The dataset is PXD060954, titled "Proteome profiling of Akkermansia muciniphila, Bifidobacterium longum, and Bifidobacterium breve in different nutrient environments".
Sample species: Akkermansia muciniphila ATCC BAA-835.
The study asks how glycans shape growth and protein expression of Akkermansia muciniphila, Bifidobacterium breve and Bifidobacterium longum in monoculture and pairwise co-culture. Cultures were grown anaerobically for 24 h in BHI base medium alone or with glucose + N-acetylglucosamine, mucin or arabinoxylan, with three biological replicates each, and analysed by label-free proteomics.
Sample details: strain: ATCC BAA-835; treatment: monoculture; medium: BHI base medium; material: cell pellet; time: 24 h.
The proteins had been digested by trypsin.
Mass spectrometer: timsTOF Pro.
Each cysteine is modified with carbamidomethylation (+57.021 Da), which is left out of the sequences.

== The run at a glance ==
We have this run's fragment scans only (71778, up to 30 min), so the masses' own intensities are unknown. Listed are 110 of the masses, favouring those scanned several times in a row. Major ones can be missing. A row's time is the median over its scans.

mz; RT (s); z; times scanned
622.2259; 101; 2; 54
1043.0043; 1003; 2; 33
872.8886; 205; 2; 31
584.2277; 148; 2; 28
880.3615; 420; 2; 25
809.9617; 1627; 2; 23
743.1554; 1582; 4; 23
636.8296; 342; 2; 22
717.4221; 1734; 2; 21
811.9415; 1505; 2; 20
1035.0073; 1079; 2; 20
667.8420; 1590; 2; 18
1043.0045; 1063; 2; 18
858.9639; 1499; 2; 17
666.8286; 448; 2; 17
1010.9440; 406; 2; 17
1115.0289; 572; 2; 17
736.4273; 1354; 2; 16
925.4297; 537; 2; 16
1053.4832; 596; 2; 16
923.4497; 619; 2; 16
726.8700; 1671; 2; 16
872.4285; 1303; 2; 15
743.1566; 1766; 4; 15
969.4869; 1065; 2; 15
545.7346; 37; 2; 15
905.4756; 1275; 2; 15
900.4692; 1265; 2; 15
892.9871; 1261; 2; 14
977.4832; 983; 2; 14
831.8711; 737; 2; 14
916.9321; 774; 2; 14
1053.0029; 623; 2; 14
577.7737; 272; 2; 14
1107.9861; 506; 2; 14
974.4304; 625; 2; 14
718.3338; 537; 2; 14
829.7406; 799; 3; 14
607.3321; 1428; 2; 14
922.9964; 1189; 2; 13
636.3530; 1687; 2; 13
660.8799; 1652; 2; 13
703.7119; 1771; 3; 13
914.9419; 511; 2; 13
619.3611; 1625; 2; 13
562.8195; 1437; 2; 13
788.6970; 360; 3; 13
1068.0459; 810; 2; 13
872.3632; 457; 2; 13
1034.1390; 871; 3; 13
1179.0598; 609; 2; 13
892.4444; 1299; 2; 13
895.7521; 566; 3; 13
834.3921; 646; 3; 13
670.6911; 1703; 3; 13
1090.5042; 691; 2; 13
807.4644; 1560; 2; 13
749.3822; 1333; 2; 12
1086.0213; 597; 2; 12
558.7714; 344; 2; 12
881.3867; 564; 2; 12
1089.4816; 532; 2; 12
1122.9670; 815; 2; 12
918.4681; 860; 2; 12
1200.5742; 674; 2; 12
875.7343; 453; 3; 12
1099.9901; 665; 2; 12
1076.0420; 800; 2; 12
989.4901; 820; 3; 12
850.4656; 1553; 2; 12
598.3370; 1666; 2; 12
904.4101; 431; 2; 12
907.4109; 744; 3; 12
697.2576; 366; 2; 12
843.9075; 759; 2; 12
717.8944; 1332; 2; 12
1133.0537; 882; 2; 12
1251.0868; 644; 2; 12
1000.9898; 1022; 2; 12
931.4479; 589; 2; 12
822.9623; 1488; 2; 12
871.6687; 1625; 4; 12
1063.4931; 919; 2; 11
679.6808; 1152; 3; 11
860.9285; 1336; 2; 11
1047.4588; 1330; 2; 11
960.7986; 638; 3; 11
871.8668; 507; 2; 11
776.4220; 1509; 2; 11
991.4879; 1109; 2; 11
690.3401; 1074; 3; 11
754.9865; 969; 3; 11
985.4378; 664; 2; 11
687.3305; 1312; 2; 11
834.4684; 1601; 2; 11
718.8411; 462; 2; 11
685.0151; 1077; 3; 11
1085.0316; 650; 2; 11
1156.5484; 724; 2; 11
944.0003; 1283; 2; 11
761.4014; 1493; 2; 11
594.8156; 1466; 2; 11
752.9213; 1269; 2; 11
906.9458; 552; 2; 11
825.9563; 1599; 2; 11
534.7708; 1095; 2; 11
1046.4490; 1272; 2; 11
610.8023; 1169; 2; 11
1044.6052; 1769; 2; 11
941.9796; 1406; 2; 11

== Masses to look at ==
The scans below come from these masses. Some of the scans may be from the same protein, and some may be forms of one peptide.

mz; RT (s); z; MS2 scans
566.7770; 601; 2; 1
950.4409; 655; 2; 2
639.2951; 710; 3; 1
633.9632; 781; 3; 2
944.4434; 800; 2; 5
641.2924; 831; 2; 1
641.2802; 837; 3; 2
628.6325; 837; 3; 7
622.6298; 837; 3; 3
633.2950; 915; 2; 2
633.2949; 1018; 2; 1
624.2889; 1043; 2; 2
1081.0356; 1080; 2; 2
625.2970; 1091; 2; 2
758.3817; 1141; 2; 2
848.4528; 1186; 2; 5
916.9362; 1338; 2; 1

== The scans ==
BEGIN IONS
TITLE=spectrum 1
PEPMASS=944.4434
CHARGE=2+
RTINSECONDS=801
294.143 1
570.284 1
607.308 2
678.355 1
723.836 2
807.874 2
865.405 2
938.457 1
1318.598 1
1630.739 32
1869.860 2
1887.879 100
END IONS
Fragment ions:
- y5+, 678.355
- y11+, 1318.598
- y13++ +GA, 723.836
- y15+ +PS, 1630.739
- y16++ +V, 865.405
- b7+, 570.284
- parent+, 1887.879
Potential peptides:
1. ASVPSGASTGEHEAW(kyn)ELR (0.35)
From: Enolase (eno, A0AAX0WI26), if the peptide is right

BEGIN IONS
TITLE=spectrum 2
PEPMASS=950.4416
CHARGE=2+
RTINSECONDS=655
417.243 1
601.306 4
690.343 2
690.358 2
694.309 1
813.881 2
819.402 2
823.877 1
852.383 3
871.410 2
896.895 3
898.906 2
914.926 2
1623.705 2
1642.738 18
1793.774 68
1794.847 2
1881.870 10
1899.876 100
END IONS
Fragment ions:
- y3+ +ELR, 417.243
- y5+ +AW(ox), 690.358
- y6+ +E, 819.402
- y15+, 1642.738
- y16++ +V, 871.410
- y17++ +S, 914.926
- y4-H2O+, 601.306
- parent+, 1899.876
Potential peptides:
1. ASVPSGASTGEHEAW(ox)ELR (0.40)
From: Enolase (eno, A0AAX0WI26), if the peptide is right

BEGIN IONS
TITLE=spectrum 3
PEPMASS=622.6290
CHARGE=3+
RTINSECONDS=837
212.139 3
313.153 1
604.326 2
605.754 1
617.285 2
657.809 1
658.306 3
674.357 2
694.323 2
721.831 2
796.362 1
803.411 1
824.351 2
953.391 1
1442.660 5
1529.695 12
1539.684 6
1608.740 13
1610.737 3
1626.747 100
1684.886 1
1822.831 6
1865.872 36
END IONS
Fragment ions:
- y5+, 674.357
- y6+ +E, 803.411
- y11++, 657.809
- y13+ +GA, 1442.660
- y13++, 721.831
- y14+ +S, 1529.695
- y15+ +P, 1626.747
- y15-H2O+, 1608.740
- a3+, 212.139
- parent+, 1865.872
Potential peptides:
1. AS(-h2o)VPSGASTGEHEAWELR (0.30)
2. ASVPS(-h2o)GASTGEHEAWELR (0.10)
From: Enolase (eno, A0AAX0WI26), if the peptide is right

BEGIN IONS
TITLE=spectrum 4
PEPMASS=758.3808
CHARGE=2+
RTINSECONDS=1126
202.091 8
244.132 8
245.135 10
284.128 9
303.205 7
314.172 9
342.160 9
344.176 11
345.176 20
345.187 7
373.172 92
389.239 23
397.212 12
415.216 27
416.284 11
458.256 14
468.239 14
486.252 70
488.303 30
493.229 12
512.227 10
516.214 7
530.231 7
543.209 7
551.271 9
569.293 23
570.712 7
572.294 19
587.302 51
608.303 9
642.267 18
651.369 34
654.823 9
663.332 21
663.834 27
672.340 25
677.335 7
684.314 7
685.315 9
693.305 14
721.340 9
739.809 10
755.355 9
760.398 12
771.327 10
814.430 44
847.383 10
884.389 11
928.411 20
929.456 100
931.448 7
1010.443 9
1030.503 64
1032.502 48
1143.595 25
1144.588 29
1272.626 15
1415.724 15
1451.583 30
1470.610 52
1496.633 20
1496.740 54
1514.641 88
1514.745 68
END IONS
Fragment ions:
- y3+ +ELK, 389.239
- y4+ +V, 488.303
- y5+ +Y, 651.369
- y6+ +Y, 814.430
- y7+ +D, 929.456
- y8+ +T, 1030.503
- y9+ +L, 1143.595
- y9++, 572.294
- y10+ +E, 1272.626
- y11++ +A, 672.340
- b3+ +TAA, 244.132
- b4+ +E, 373.172
- b5+ +L, 486.252
- b6+ +T, 587.302
- y11-H2O++, 663.332
- y11-NH3++, 663.834
- b5-H2O+, 468.239
- b6-H2O+, 569.293
- b7-H2O+, 684.314
- b8-H2O+, 847.383
- b9-H2O+, 1010.443
- a4+, 345.176
- a5+, 458.256
- AEL internal, 314.172
- AELT internal, 415.216
- LTDY internal, 493.229
- TDYY internal, 543.209
- y9+ 13C, 1144.588
Potential peptides:
1. TAAELTDYYVELK (0.99)
From: a variant or close relative of Enolase (eno, A0AAX0WI26)

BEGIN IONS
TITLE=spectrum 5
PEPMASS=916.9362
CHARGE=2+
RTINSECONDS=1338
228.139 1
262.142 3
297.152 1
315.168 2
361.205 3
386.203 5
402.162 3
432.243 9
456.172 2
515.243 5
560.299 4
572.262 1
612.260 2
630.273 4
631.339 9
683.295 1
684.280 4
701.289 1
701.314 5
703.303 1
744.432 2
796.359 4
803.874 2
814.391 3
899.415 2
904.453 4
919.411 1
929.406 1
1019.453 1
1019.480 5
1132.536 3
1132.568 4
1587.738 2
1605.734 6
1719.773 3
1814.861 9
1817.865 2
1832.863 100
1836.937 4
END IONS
Fragment ions:
- y2+ +DK, 262.142
- y3+ +V, 361.205
- y4+ +A, 432.243
- y5+ +Q, 560.299
- y6+ +A, 631.339
- y7+ +I, 744.432
- y8+ +C, 904.453
- y9+ +D, 1019.480
- y10+ +L, 1132.568
- y15+, 1605.734
- y16+ +N, 1719.773
- b2+ +LN, 228.139
- b3+ +S, 315.168
- b4+ +A, 386.203
- b5+ +E, 515.243
- b6+ +D, 630.273
- b7+ +A, 701.314
- b8+ +L, 814.391
- b9+ +D, 929.406
- y15-H2O+, 1587.738
- b3-H2O+, 297.152
- b6-H2O+, 612.260
- b7-H2O+, 683.295
- b7-NH3+, 684.280
- parent+, 1832.863
- NSAE internal, 402.162
Potential peptides:
1. LNSAEDALDCIAQAVDK (0.99)
From: a variant or close relative of Enolase (eno, A0AAX0WI26)

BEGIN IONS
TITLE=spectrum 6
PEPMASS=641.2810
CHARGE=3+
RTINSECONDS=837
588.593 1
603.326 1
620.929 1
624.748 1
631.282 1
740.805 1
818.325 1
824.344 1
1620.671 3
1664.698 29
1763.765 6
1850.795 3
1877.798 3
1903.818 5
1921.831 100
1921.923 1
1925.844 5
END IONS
Fragment ions:
- y4+, 603.326
- y13++, 740.805
- y15+ +PS, 1664.698
- y16+ +V, 1763.765
- y16+++, 588.593
- y17+ +S, 1850.795
- b13++, 624.748
- y15-NH3++, 824.344
- parent+, 1921.831
Potential peptides:
1. ASVPSGASTGEHEAWELR plus a calcium ion in place of two protons (+37.947 Da), site not determined (0.40)
From: Enolase (eno, A0AAX0WI26), if the peptide is right

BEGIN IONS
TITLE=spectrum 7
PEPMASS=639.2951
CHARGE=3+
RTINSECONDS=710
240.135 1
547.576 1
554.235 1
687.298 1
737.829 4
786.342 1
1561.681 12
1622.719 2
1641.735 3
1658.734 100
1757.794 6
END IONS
Fragment ions:
- y13++, 737.829
- y14+ +S, 1561.681
- y15+ +P, 1658.734
- y16+ +V, 1757.794
- y15-NH3+, 1641.735
- b3-H2O+, 240.135
Potential peptides:
1. ASVPSGASTGEHEAW(diox)ELR (0.30)
From: Enolase (eno, A0AAX0WI26), if the peptide is right

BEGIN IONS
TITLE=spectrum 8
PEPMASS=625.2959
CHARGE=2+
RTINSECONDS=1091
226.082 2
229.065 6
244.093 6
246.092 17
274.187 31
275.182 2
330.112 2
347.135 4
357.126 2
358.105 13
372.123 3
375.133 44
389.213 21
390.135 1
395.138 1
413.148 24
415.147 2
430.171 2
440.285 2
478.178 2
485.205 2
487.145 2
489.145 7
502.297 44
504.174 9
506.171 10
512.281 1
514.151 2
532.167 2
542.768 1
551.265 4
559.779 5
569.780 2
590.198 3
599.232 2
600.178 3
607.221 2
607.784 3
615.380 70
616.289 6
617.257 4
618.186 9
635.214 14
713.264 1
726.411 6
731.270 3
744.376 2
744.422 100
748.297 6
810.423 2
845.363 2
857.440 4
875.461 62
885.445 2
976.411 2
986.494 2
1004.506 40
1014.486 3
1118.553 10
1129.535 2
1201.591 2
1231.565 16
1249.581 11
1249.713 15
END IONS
Fragment ions:
- y2+ +VR, 274.187
- y3+ +D, 389.213
- y4+ +I, 502.297
- y5+ +I, 615.380
- y6+ +E, 744.422
- y7+ +M, 875.461
- y8+ +E, 1004.506
- y9+ +N, 1118.553
- y9++, 559.779
- b2+ +MN, 246.092
- b3+ +E, 375.133
- b4+ +M, 506.171
- b5+ +E, 635.214
- b6+ +I, 748.297
- b8+ +ID, 976.411
- y6-H2O+, 726.411
- y8-H2O+, 986.494
- y9-NH3++, 551.265
- b2-NH3+, 229.065
- b3-H2O+, 357.126
- b3-NH3+, 358.105
- b4-NH3+, 489.145
- b5-NH3+, 618.186
- b6-NH3+, 731.270
- a3+, 347.135
- a4+, 478.178
- a5+, 607.221
- parent-H2O++, 616.289
- parent+, 1249.581
- NE-H2O internal, 226.082
- NE internal, 244.093
- EME-H2O internal, 372.123
- EME internal, 390.135
- NEME internal, 504.174
Potential peptides:
1. MNEMEIIDVR (0.99)
From: Enolase (eno, A0AAX0WI26)

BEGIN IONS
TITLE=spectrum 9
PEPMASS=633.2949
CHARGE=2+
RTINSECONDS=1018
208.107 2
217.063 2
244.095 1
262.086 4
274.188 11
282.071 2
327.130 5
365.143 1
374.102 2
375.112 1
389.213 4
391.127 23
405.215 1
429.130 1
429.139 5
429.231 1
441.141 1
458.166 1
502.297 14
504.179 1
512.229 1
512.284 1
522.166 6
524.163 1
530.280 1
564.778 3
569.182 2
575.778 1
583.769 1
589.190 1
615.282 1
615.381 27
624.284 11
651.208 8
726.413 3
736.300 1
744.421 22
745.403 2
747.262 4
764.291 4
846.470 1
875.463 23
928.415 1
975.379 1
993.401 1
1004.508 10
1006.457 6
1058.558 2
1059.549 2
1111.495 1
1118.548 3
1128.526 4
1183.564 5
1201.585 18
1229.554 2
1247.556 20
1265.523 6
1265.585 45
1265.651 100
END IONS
Relative to scan 8, this peptide measures about 16.00 Da heavier. Shared peaks include scan 8's y2+, y3+, y4+, y5+, y6+, y7+, y8+ and y9+. Shifted by that mass: scan 8's b2+ to 262.086, b3+ to 391.127, b4+ to 522.166, b5+ to 651.208, b6+ to 764.291.
Fragment ions:
- y2+ +VR, 274.188
- y3+ +D, 389.213
- y4+ +I, 502.297
- y5+ +I, 615.381
- y6+ +E, 744.421
- y7+ +M, 875.463
- y8+ +E, 1004.508
- y9+ +N, 1118.548
- b2+ +M(ox)N, 262.086
- b3+ +E, 391.127
- b4+ +M, 522.166
- b5+ +E, 651.208
- b6+ +I, 764.291
- y6-H2O+, 726.413
- y7-H2O++, 429.231
- b3-CH4SO+, 327.130
- b3-NH3+, 374.102
- b4-CH4SO+, 458.166
- b6-NH3+, 747.262
- b8-NH3+, 975.379
- a6+, 736.300
- parent-H2O++, 624.284
- parent+, 1265.585
Potential peptides:
1. M(ox)NEMEIIDVR (0.99)
From: Enolase (eno, A0AAX0WI26)

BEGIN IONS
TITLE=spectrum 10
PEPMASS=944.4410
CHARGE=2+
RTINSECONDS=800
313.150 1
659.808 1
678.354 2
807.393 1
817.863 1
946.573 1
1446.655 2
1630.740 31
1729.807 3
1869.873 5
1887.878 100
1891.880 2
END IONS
Fragment ions:
- y5+, 678.354
- y6+ +E, 807.393
- y11++, 659.808
- y13+ +GA, 1446.655
- y15+ +PS, 1630.740
- y16+ +V, 1729.807
- parent+, 1887.878
- PSGA internal, 313.150
Potential peptides:
1. ASVPSGASTGEHEAW(kyn)ELR (0.35)
From: Enolase (eno, A0AAX0WI26), if the peptide is right

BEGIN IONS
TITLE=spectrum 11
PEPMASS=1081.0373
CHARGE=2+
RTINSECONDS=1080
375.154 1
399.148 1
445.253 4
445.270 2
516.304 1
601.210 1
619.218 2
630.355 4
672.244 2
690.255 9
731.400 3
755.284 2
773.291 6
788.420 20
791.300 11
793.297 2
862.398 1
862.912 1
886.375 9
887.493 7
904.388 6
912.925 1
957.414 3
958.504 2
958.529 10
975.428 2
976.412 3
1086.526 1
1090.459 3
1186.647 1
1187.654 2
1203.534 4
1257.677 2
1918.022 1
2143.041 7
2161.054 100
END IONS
Fragment ions:
- y4+, 445.270
- y5+ +A, 516.304
- y6+ +N, 630.355
- y7+ +T, 731.400
- y8+ +G, 788.420
- y9+ +V, 887.493
- y10+ +A, 958.529
- y12+ +DI, 1186.647
- y13+ +A, 1257.677
- b4+, 375.154
- b6+ +ED, 619.218
- b7+ +A, 690.255
- b8+ +T, 791.300
- b9+ +I, 904.388
- b10+ +A, 975.428
- b11+ +D, 1090.459
- b12+ +I, 1203.534
- b6-H2O+, 601.210
- b7-H2O+, 672.244
- b8-H2O+, 773.291
- b9-H2O+, 886.375
- b10-H2O+, 957.414
- parent+, 2161.054
- y12+ 13C, 1187.654
Potential peptides:
1. SGETEDATIADIAVGTNAGQIK (0.99)
From: a variant or close relative of Enolase (eno, A0AAX0WI26)

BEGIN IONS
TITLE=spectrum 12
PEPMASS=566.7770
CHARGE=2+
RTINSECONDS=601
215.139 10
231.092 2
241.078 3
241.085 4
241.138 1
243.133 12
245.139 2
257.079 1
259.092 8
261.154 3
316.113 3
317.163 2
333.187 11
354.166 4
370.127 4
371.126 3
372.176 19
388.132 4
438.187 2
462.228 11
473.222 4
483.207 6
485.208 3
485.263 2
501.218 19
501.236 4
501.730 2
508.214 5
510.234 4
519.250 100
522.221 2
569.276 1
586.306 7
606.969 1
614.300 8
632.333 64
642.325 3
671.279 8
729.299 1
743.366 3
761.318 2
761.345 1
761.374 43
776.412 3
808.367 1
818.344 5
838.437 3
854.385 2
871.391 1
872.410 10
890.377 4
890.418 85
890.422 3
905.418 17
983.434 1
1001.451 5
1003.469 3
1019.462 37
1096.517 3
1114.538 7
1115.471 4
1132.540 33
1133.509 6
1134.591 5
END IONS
Fragment ions:
- y3+ +SAR, 333.187
- y4+ +E, 462.228
- y5+ +G, 519.250
- y6+ +L, 632.333
- y7+ +E, 761.374
- y8+ +E, 890.422
- y9+ +E, 1019.462
- y9++, 510.234
- b2+ +IE, 243.133
- b3+ +E, 372.176
- b4+ +E, 501.218
- b5+ +L, 614.300
- y5-H2O+, 501.236
- y7-H2O+, 743.366
- y8-H2O+, 872.410
- y9-H2O+, 1001.451
- b3-H2O+, 354.166
- b4-H2O+, 483.207
- a2+, 215.139
- a4+, 473.222
- a5+, 586.306
- parent+, 1132.540
- EE internal, 259.092
- EEE internal, 388.132
Potential peptides:
1. IEEELGESAR (0.99)
From: a variant or close relative of Enolase (eno, A0AAX0WI26)
Probable second peptide in the scan: ADEFYSCGGK (2+, m/z 567.23): y3+ 261.154, b3+ 316.113, y5+ 508.214, y6+ 671.279, y7+ 818.344

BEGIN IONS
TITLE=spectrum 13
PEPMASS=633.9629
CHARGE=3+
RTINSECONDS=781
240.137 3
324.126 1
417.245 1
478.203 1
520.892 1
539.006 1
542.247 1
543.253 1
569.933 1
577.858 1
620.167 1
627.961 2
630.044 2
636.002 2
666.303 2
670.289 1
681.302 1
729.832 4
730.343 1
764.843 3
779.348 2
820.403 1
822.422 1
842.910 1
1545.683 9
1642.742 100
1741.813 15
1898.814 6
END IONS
Fragment ions:
- y3+ +ELR, 417.245
- y8++, 543.253
- y13++, 729.832
- y14+ +S, 1545.683
- y15+ +P, 1642.742
- y16+ +V, 1741.813
- y14-NH3++, 764.843
- parent-H2O+++, 627.961
Potential peptides:
1. ASVPSGASTGEHEAW(ox)ELR (0.35)
From: Enolase (eno, A0AAX0WI26), if the peptide is right

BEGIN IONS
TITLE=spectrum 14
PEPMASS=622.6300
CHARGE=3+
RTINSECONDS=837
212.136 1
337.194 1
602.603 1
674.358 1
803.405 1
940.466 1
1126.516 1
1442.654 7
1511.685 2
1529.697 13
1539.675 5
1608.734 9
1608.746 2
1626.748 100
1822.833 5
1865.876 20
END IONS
Fragment ions:
- y5+, 674.358
- y6+ +E, 803.405
- y7+ +H, 940.466
- y9+ +GE, 1126.516
- y13+, 1442.654
- y14+ +S(-h2o), 1511.685
- y15+ +P, 1608.746
- parent+, 1865.876
Potential peptides:
1. ASVPS(-h2o)GASTGEHEAWELR (0.15)
2. AS(-h2o)VPSGASTGEHEAWELR (0.10)
From: Enolase (eno, A0AAX0WI26), if the peptide is right

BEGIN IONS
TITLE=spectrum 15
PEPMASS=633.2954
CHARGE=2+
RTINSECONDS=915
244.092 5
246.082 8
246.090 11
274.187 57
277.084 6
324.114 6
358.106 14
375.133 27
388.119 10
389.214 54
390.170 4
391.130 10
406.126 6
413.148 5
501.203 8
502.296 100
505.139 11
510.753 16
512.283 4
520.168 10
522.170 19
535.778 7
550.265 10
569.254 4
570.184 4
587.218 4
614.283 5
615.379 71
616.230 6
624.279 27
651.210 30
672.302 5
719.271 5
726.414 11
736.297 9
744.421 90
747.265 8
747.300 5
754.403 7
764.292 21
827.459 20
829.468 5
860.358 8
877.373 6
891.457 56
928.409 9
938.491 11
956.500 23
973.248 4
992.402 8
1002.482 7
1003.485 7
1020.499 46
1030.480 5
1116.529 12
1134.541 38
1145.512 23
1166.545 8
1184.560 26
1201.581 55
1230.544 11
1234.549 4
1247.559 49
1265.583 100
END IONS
The same precursor as scan 9, but 2 min earlier. A modification may sit on another residue here, which would move the fragments between the two sites. Shared peaks include that scan's b4+, b5+, b6+, y2+, y3+, y4+, y5+ and y6+.
Fragment ions:
- y2+ +VR, 274.187
- y3+ +D, 389.214
- y4+ +I, 502.296
- y5+ +I, 615.379
- y6+ +E, 744.421
- y7+ +M(ox), 891.457
- y8+ +E, 1020.499
- y8++, 510.753
- y9+ +N, 1134.541
- b2+ +MN, 246.090
- b3+ +E, 375.133
- b4+ +M(ox), 522.170
- b5+ +E, 651.210
- b6+ +I, 764.292
- b7+ +I, 877.373
- b8+ +D, 992.402
- y6-H2O+, 726.414
- y7-CH4SO+, 827.459
- y8-CH4SO+, 956.500
- y8-H2O+, 1002.482
- y9-H2O+, 1116.529
- b3-NH3+, 358.106
- b4-NH3+, 505.139
- b6-NH3+, 747.265
- b8-CH4SO+, 928.409
- a6+, 736.297
- parent+, 1265.583
- NE internal, 244.092
- EM(ox) internal, 277.084
- M(ox)EI internal, 390.170
- NEM(ox) internal, 391.130
- EM(ox)E internal, 406.126
- NEM(ox)E internal, 520.168
- y8-H2O+ 13C, 1003.485
Potential peptides:
1. MNEM(ox)EIIDVR (0.99)
From: Enolase (eno, A0AAX0WI26)

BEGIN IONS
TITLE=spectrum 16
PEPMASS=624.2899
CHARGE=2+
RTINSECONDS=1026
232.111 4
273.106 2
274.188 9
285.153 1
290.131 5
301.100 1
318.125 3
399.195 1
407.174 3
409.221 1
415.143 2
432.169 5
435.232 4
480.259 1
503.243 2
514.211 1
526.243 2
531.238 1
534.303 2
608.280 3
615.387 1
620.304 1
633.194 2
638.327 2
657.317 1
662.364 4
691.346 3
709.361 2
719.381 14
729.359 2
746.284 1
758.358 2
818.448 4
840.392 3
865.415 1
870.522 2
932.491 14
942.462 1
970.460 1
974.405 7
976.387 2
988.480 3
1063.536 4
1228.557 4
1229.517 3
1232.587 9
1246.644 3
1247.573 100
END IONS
Fragment ions: none made
Potential peptides: no reliable match

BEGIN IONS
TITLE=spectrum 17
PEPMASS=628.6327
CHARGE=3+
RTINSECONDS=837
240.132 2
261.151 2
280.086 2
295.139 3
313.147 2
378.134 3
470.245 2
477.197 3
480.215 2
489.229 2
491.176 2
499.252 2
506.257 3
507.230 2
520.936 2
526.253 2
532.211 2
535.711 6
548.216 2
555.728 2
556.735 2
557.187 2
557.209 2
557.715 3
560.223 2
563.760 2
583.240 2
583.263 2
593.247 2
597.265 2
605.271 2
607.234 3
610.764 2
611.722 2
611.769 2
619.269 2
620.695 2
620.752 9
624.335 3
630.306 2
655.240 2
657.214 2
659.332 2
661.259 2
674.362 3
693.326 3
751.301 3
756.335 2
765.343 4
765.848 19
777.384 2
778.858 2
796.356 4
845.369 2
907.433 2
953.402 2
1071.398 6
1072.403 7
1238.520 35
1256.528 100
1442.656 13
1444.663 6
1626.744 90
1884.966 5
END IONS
Fragment ions:
- y5+, 674.362
- y9++, 563.760
- y12++ +AST, 693.326
- y13+ +G, 1442.656
- y14++ +S, 765.343
- y15+ +P, 1626.744
- b6+, 499.252
- y8-H2O++, 526.253
- y14-H2O++, 756.335
- b3-H2O+, 240.132
- PSGA internal, 313.147
Potential peptides:
1. ASVPSGASTGEHEAWELR (0.90)
From: Enolase (eno, A0AAX0WI26)

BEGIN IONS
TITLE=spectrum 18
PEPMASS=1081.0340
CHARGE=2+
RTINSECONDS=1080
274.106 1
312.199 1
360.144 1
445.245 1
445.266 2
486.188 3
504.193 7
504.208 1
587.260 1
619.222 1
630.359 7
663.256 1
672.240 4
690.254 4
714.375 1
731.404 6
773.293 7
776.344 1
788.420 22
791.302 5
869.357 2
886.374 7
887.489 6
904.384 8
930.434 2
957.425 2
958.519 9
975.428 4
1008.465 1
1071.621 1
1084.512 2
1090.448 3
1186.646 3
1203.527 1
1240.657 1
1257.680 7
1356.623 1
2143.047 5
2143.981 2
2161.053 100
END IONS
Same precursor as scan 11 and at about the same time. Shared peaks include that scan's b12+, y6+, y7+, y8+, y9+, y10+, y12+ and y13+.
Fragment ions:
- y6+, 630.359
- y7+ +T, 731.404
- y8+ +G, 788.420
- y9+ +V, 887.489
- y10+ +A, 958.519
- y11+ +I, 1071.621
- y12+ +D, 1186.646
- y13+ +A, 1257.680
- b3+ +SGE, 274.106
- b5+ +TE, 504.193
- b6+ +D, 619.222
- b7+ +A, 690.254
- b8+ +T, 791.302
- b9+ +I, 904.384
- b10+ +A, 975.428
- b11+ +D, 1090.448
- b12+ +I, 1203.527
- y7-NH3+, 714.375
- y13-NH3+, 1240.657
- b5-H2O+, 486.188
- b7-H2O+, 672.240
- b8-H2O+, 773.293
- b9-H2O+, 886.374
- b10-H2O+, 957.425
- parent+, 2161.053
Potential peptides:
1. SGETEDATIADIAVGTNAGQIK (0.99)
From: a variant or close relative of Enolase (eno, A0AAX0WI26)

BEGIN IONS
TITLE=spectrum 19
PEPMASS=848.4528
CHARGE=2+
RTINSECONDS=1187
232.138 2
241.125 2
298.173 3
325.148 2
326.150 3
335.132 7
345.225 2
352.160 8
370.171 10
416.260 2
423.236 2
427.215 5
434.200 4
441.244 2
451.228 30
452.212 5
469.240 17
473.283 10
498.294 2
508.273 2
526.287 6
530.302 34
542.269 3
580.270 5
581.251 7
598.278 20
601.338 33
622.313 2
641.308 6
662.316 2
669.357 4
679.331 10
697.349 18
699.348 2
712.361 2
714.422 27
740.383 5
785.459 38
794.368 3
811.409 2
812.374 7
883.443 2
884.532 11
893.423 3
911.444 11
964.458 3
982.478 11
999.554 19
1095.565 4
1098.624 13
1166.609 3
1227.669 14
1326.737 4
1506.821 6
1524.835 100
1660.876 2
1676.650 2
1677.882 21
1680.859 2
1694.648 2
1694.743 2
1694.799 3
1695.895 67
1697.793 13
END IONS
Fragment ions:
- y2+ +GR, 232.138
- y3+ +I, 345.225
- y4+ +A, 416.260
- y5+ +G, 473.283
- y6+ +G, 530.302
- y7+ +A, 601.338
- y8+ +L, 714.422
- y9+ +A, 785.459
- y10+ +V, 884.532
- y11+ +D, 999.554
- y12+ +V, 1098.624
- y13+ +E, 1227.669
- y14+ +V, 1326.737
- y16+ +PT, 1524.835
- b4+, 370.171
- b5+ +V, 469.240
- b6+ +E, 598.278
- b7+ +V, 697.349
- b8+ +D, 812.374
- b9+ +V, 911.444
- b10+ +A, 982.478
- b11+ +L, 1095.565
- b12+ +A, 1166.609
- y16-H2O+, 1506.821
- b4-H2O+, 352.160
- b5-H2O+, 451.228
- b5-NH3+, 452.212
- b6-H2O+, 580.270
- b6-NH3+, 581.251
- b7-H2O+, 679.331
- b8-H2O+, 794.368
- b9-H2O+, 893.423
- b10-H2O+, 964.458
- a5+, 441.244
- a7+, 669.357
- parent+, 1695.895
- PTV internal, 298.173
- PTVE internal, 427.215
- PTVEV internal, 526.287
- PTVEVD internal, 641.308
Potential peptides:
1. GNPTVEVDVALAGGAIGR (0.99)
From: Enolase (eno, A0AAX0WI26)

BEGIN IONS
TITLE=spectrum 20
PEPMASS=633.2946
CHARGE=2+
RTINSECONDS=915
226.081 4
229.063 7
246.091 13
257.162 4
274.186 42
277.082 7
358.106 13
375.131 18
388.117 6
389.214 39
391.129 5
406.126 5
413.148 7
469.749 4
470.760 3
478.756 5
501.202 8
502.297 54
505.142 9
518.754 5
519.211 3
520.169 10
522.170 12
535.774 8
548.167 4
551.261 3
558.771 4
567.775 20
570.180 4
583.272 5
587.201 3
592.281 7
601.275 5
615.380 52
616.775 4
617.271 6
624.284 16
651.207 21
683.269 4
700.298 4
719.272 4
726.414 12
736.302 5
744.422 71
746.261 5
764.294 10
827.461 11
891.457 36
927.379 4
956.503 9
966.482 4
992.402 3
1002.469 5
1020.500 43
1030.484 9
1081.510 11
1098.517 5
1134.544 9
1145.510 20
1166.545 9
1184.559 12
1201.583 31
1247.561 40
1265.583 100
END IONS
Same precursor as scan 9, but 2 min earlier. A modification may sit on another residue here, which would move the fragments between the two sites. The peaks in common include scan 9's b4+, b5+, b6+, y2+, y3+, y4+, y5+ and y6+.
Fragment ions:
- y2+ +VR, 274.186
- y3+ +D, 389.214
- y4+ +I, 502.297
- y5+ +I, 615.380
- y6+ +E, 744.422
- y7+ +M(ox), 891.457
- y8+ +E, 1020.500
- y9+ +N, 1134.544
- y9++, 567.775
- b2+ +MN, 246.091
- b3+ +E, 375.131
- b4+ +M(ox), 522.170
- b5+ +E, 651.207
- b6+ +I, 764.294
- b8+ +ID, 992.402
- y2-NH3+, 257.162
- y6-H2O+, 726.414
- y7-CH4SO+, 827.461
- y8-CH4SO+, 956.503
- y9-CH4SO++, 535.774
- y9-H2O++, 558.771
- b2-NH3+, 229.063
- b3-NH3+, 358.106
- b4-NH3+, 505.142
- b6-CH4SO+, 700.298
- a6+, 736.302
- parent-H2O++, 624.284
- parent+, 1265.583
- EM(ox) internal, 277.082
- EM(ox)E-H2O internal, 388.117
- NEM(ox) internal, 391.129
- EM(ox)E internal, 406.126
- EM(ox)EI internal, 519.211
- NEM(ox)E internal, 520.169
Potential peptides:
1. MNEM(ox)EIIDVR (0.99)
From: Enolase (eno, A0AAX0WI26)

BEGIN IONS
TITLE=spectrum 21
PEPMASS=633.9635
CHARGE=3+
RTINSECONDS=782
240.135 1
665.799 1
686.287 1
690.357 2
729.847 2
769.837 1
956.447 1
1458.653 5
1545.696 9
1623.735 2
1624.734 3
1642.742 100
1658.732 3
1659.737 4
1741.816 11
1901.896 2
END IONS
Fragment ions:
- y5+, 690.357
- y7+ +HE, 956.447
- y11++, 665.799
- y13+ +GA, 1458.653
- y13++, 729.847
- y14+ +S, 1545.696
- y15+ +P, 1642.742
- y16+ +V, 1741.816
- y15-H2O+, 1624.734
- b3-H2O+, 240.135
Potential peptides:
1. ASVPSGASTGEHEAW(ox)ELR (0.35)
From: Enolase (eno, A0AAX0WI26), if the peptide is right

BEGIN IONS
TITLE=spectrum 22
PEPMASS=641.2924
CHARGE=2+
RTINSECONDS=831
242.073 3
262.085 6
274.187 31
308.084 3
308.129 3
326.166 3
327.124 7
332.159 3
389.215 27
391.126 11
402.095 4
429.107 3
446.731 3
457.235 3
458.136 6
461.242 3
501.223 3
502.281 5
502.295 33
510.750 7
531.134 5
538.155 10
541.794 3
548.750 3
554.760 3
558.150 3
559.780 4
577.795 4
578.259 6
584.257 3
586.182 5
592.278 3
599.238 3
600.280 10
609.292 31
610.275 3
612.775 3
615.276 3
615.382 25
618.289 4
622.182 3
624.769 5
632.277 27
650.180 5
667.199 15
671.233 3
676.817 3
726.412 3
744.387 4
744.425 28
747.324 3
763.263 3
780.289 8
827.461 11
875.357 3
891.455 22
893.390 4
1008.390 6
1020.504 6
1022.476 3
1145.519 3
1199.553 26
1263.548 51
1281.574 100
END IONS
Against scan 15, this peptide measures about 15.99 Da heavier. Recurring here: scan 15's y2+, y3+, y4+, y5+, y6+, y7+, y8+ and y8++. Shifted by that mass: scan 15's b2+ to 262.085, b3+ to 391.126, b4+ to 538.155, b5+ to 667.199, b6+ to 780.289.
Fragment ions:
- y2+ +VR, 274.187
- y3+ +D, 389.215
- y4+ +I, 502.295
- y5+ +I, 615.382
- y6+ +E, 744.425
- y7+ +M(ox), 891.455
- y8+ +E, 1020.504
- y8++, 510.750
- b2+ +M(ox)N, 262.085
- b3+ +E, 391.126
- b4+ +M(ox), 538.155
- b5+ +E, 667.199
- b6+ +I, 780.289
- b7+ +I, 893.390
- b8+ +D, 1008.390
- y6-H2O+, 726.412
- y7-CH4SO+, 827.461
- b5-NH3+, 650.180
- b6-NH3+, 763.263
- b7-H2O+, 875.357
- parent-CH4SO++, 609.292
- parent-H2O++, 632.277
- parent+, 1281.574
Potential peptides:
1. M(ox)NEM(ox)EIIDVR (0.99)
From: Enolase (eno, A0AAX0WI26)

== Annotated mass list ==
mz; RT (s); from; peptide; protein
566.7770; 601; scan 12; IEEELGESAR; a variant or close relative of eno
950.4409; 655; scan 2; ASVPSGASTGEHEAW(ox)ELR (only a guess); eno, if the peptide is right
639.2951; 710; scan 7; ASVPSGASTGEHEAW(diox)ELR (only a guess); eno, if the peptide is right
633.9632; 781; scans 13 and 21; ASVPSGASTGEHEAW(ox)ELR (only a guess); eno, if the peptide is right
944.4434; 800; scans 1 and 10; ASVPSGASTGEHEAW(kyn)ELR (only a guess); eno, if the peptide is right
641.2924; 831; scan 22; M(ox)NEM(ox)EIIDVR; eno
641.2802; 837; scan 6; ASVPSGASTGEHEAWELR with a calcium ion in place of two protons (+37.947 Da); the site is not settled (only a guess); eno, if the peptide is right
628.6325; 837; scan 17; ASVPSGASTGEHEAWELR; eno
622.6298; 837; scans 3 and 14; AS(-h2o)VPSGASTGEHEAWELR (only a guess); eno, if the peptide is right
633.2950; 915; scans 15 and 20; MNEM(ox)EIIDVR; eno
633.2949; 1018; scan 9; M(ox)NEMEIIDVR; eno
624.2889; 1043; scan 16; unassigned; -
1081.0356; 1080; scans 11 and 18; SGETEDATIADIAVGTNAGQIK; a variant or close relative of eno
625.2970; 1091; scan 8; MNEMEIIDVR; eno
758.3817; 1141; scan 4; TAAELTDYYVELK; a variant or close relative of eno
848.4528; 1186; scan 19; GNPTVEVDVALAGGAIGR; eno
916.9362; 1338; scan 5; LNSAEDALDCIAQAVDK; a variant or close relative of eno

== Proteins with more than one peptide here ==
- Scans 4, 5, 8, 9, 11, 12, 15, 17, 18, 19, 20 and 22: 7 peptides of Enolase (eno, A0AAX0WI26) or of its close relatives. Scans 1, 2, 3, 6, 7, 10, 13, 14 and 21 may belong here too.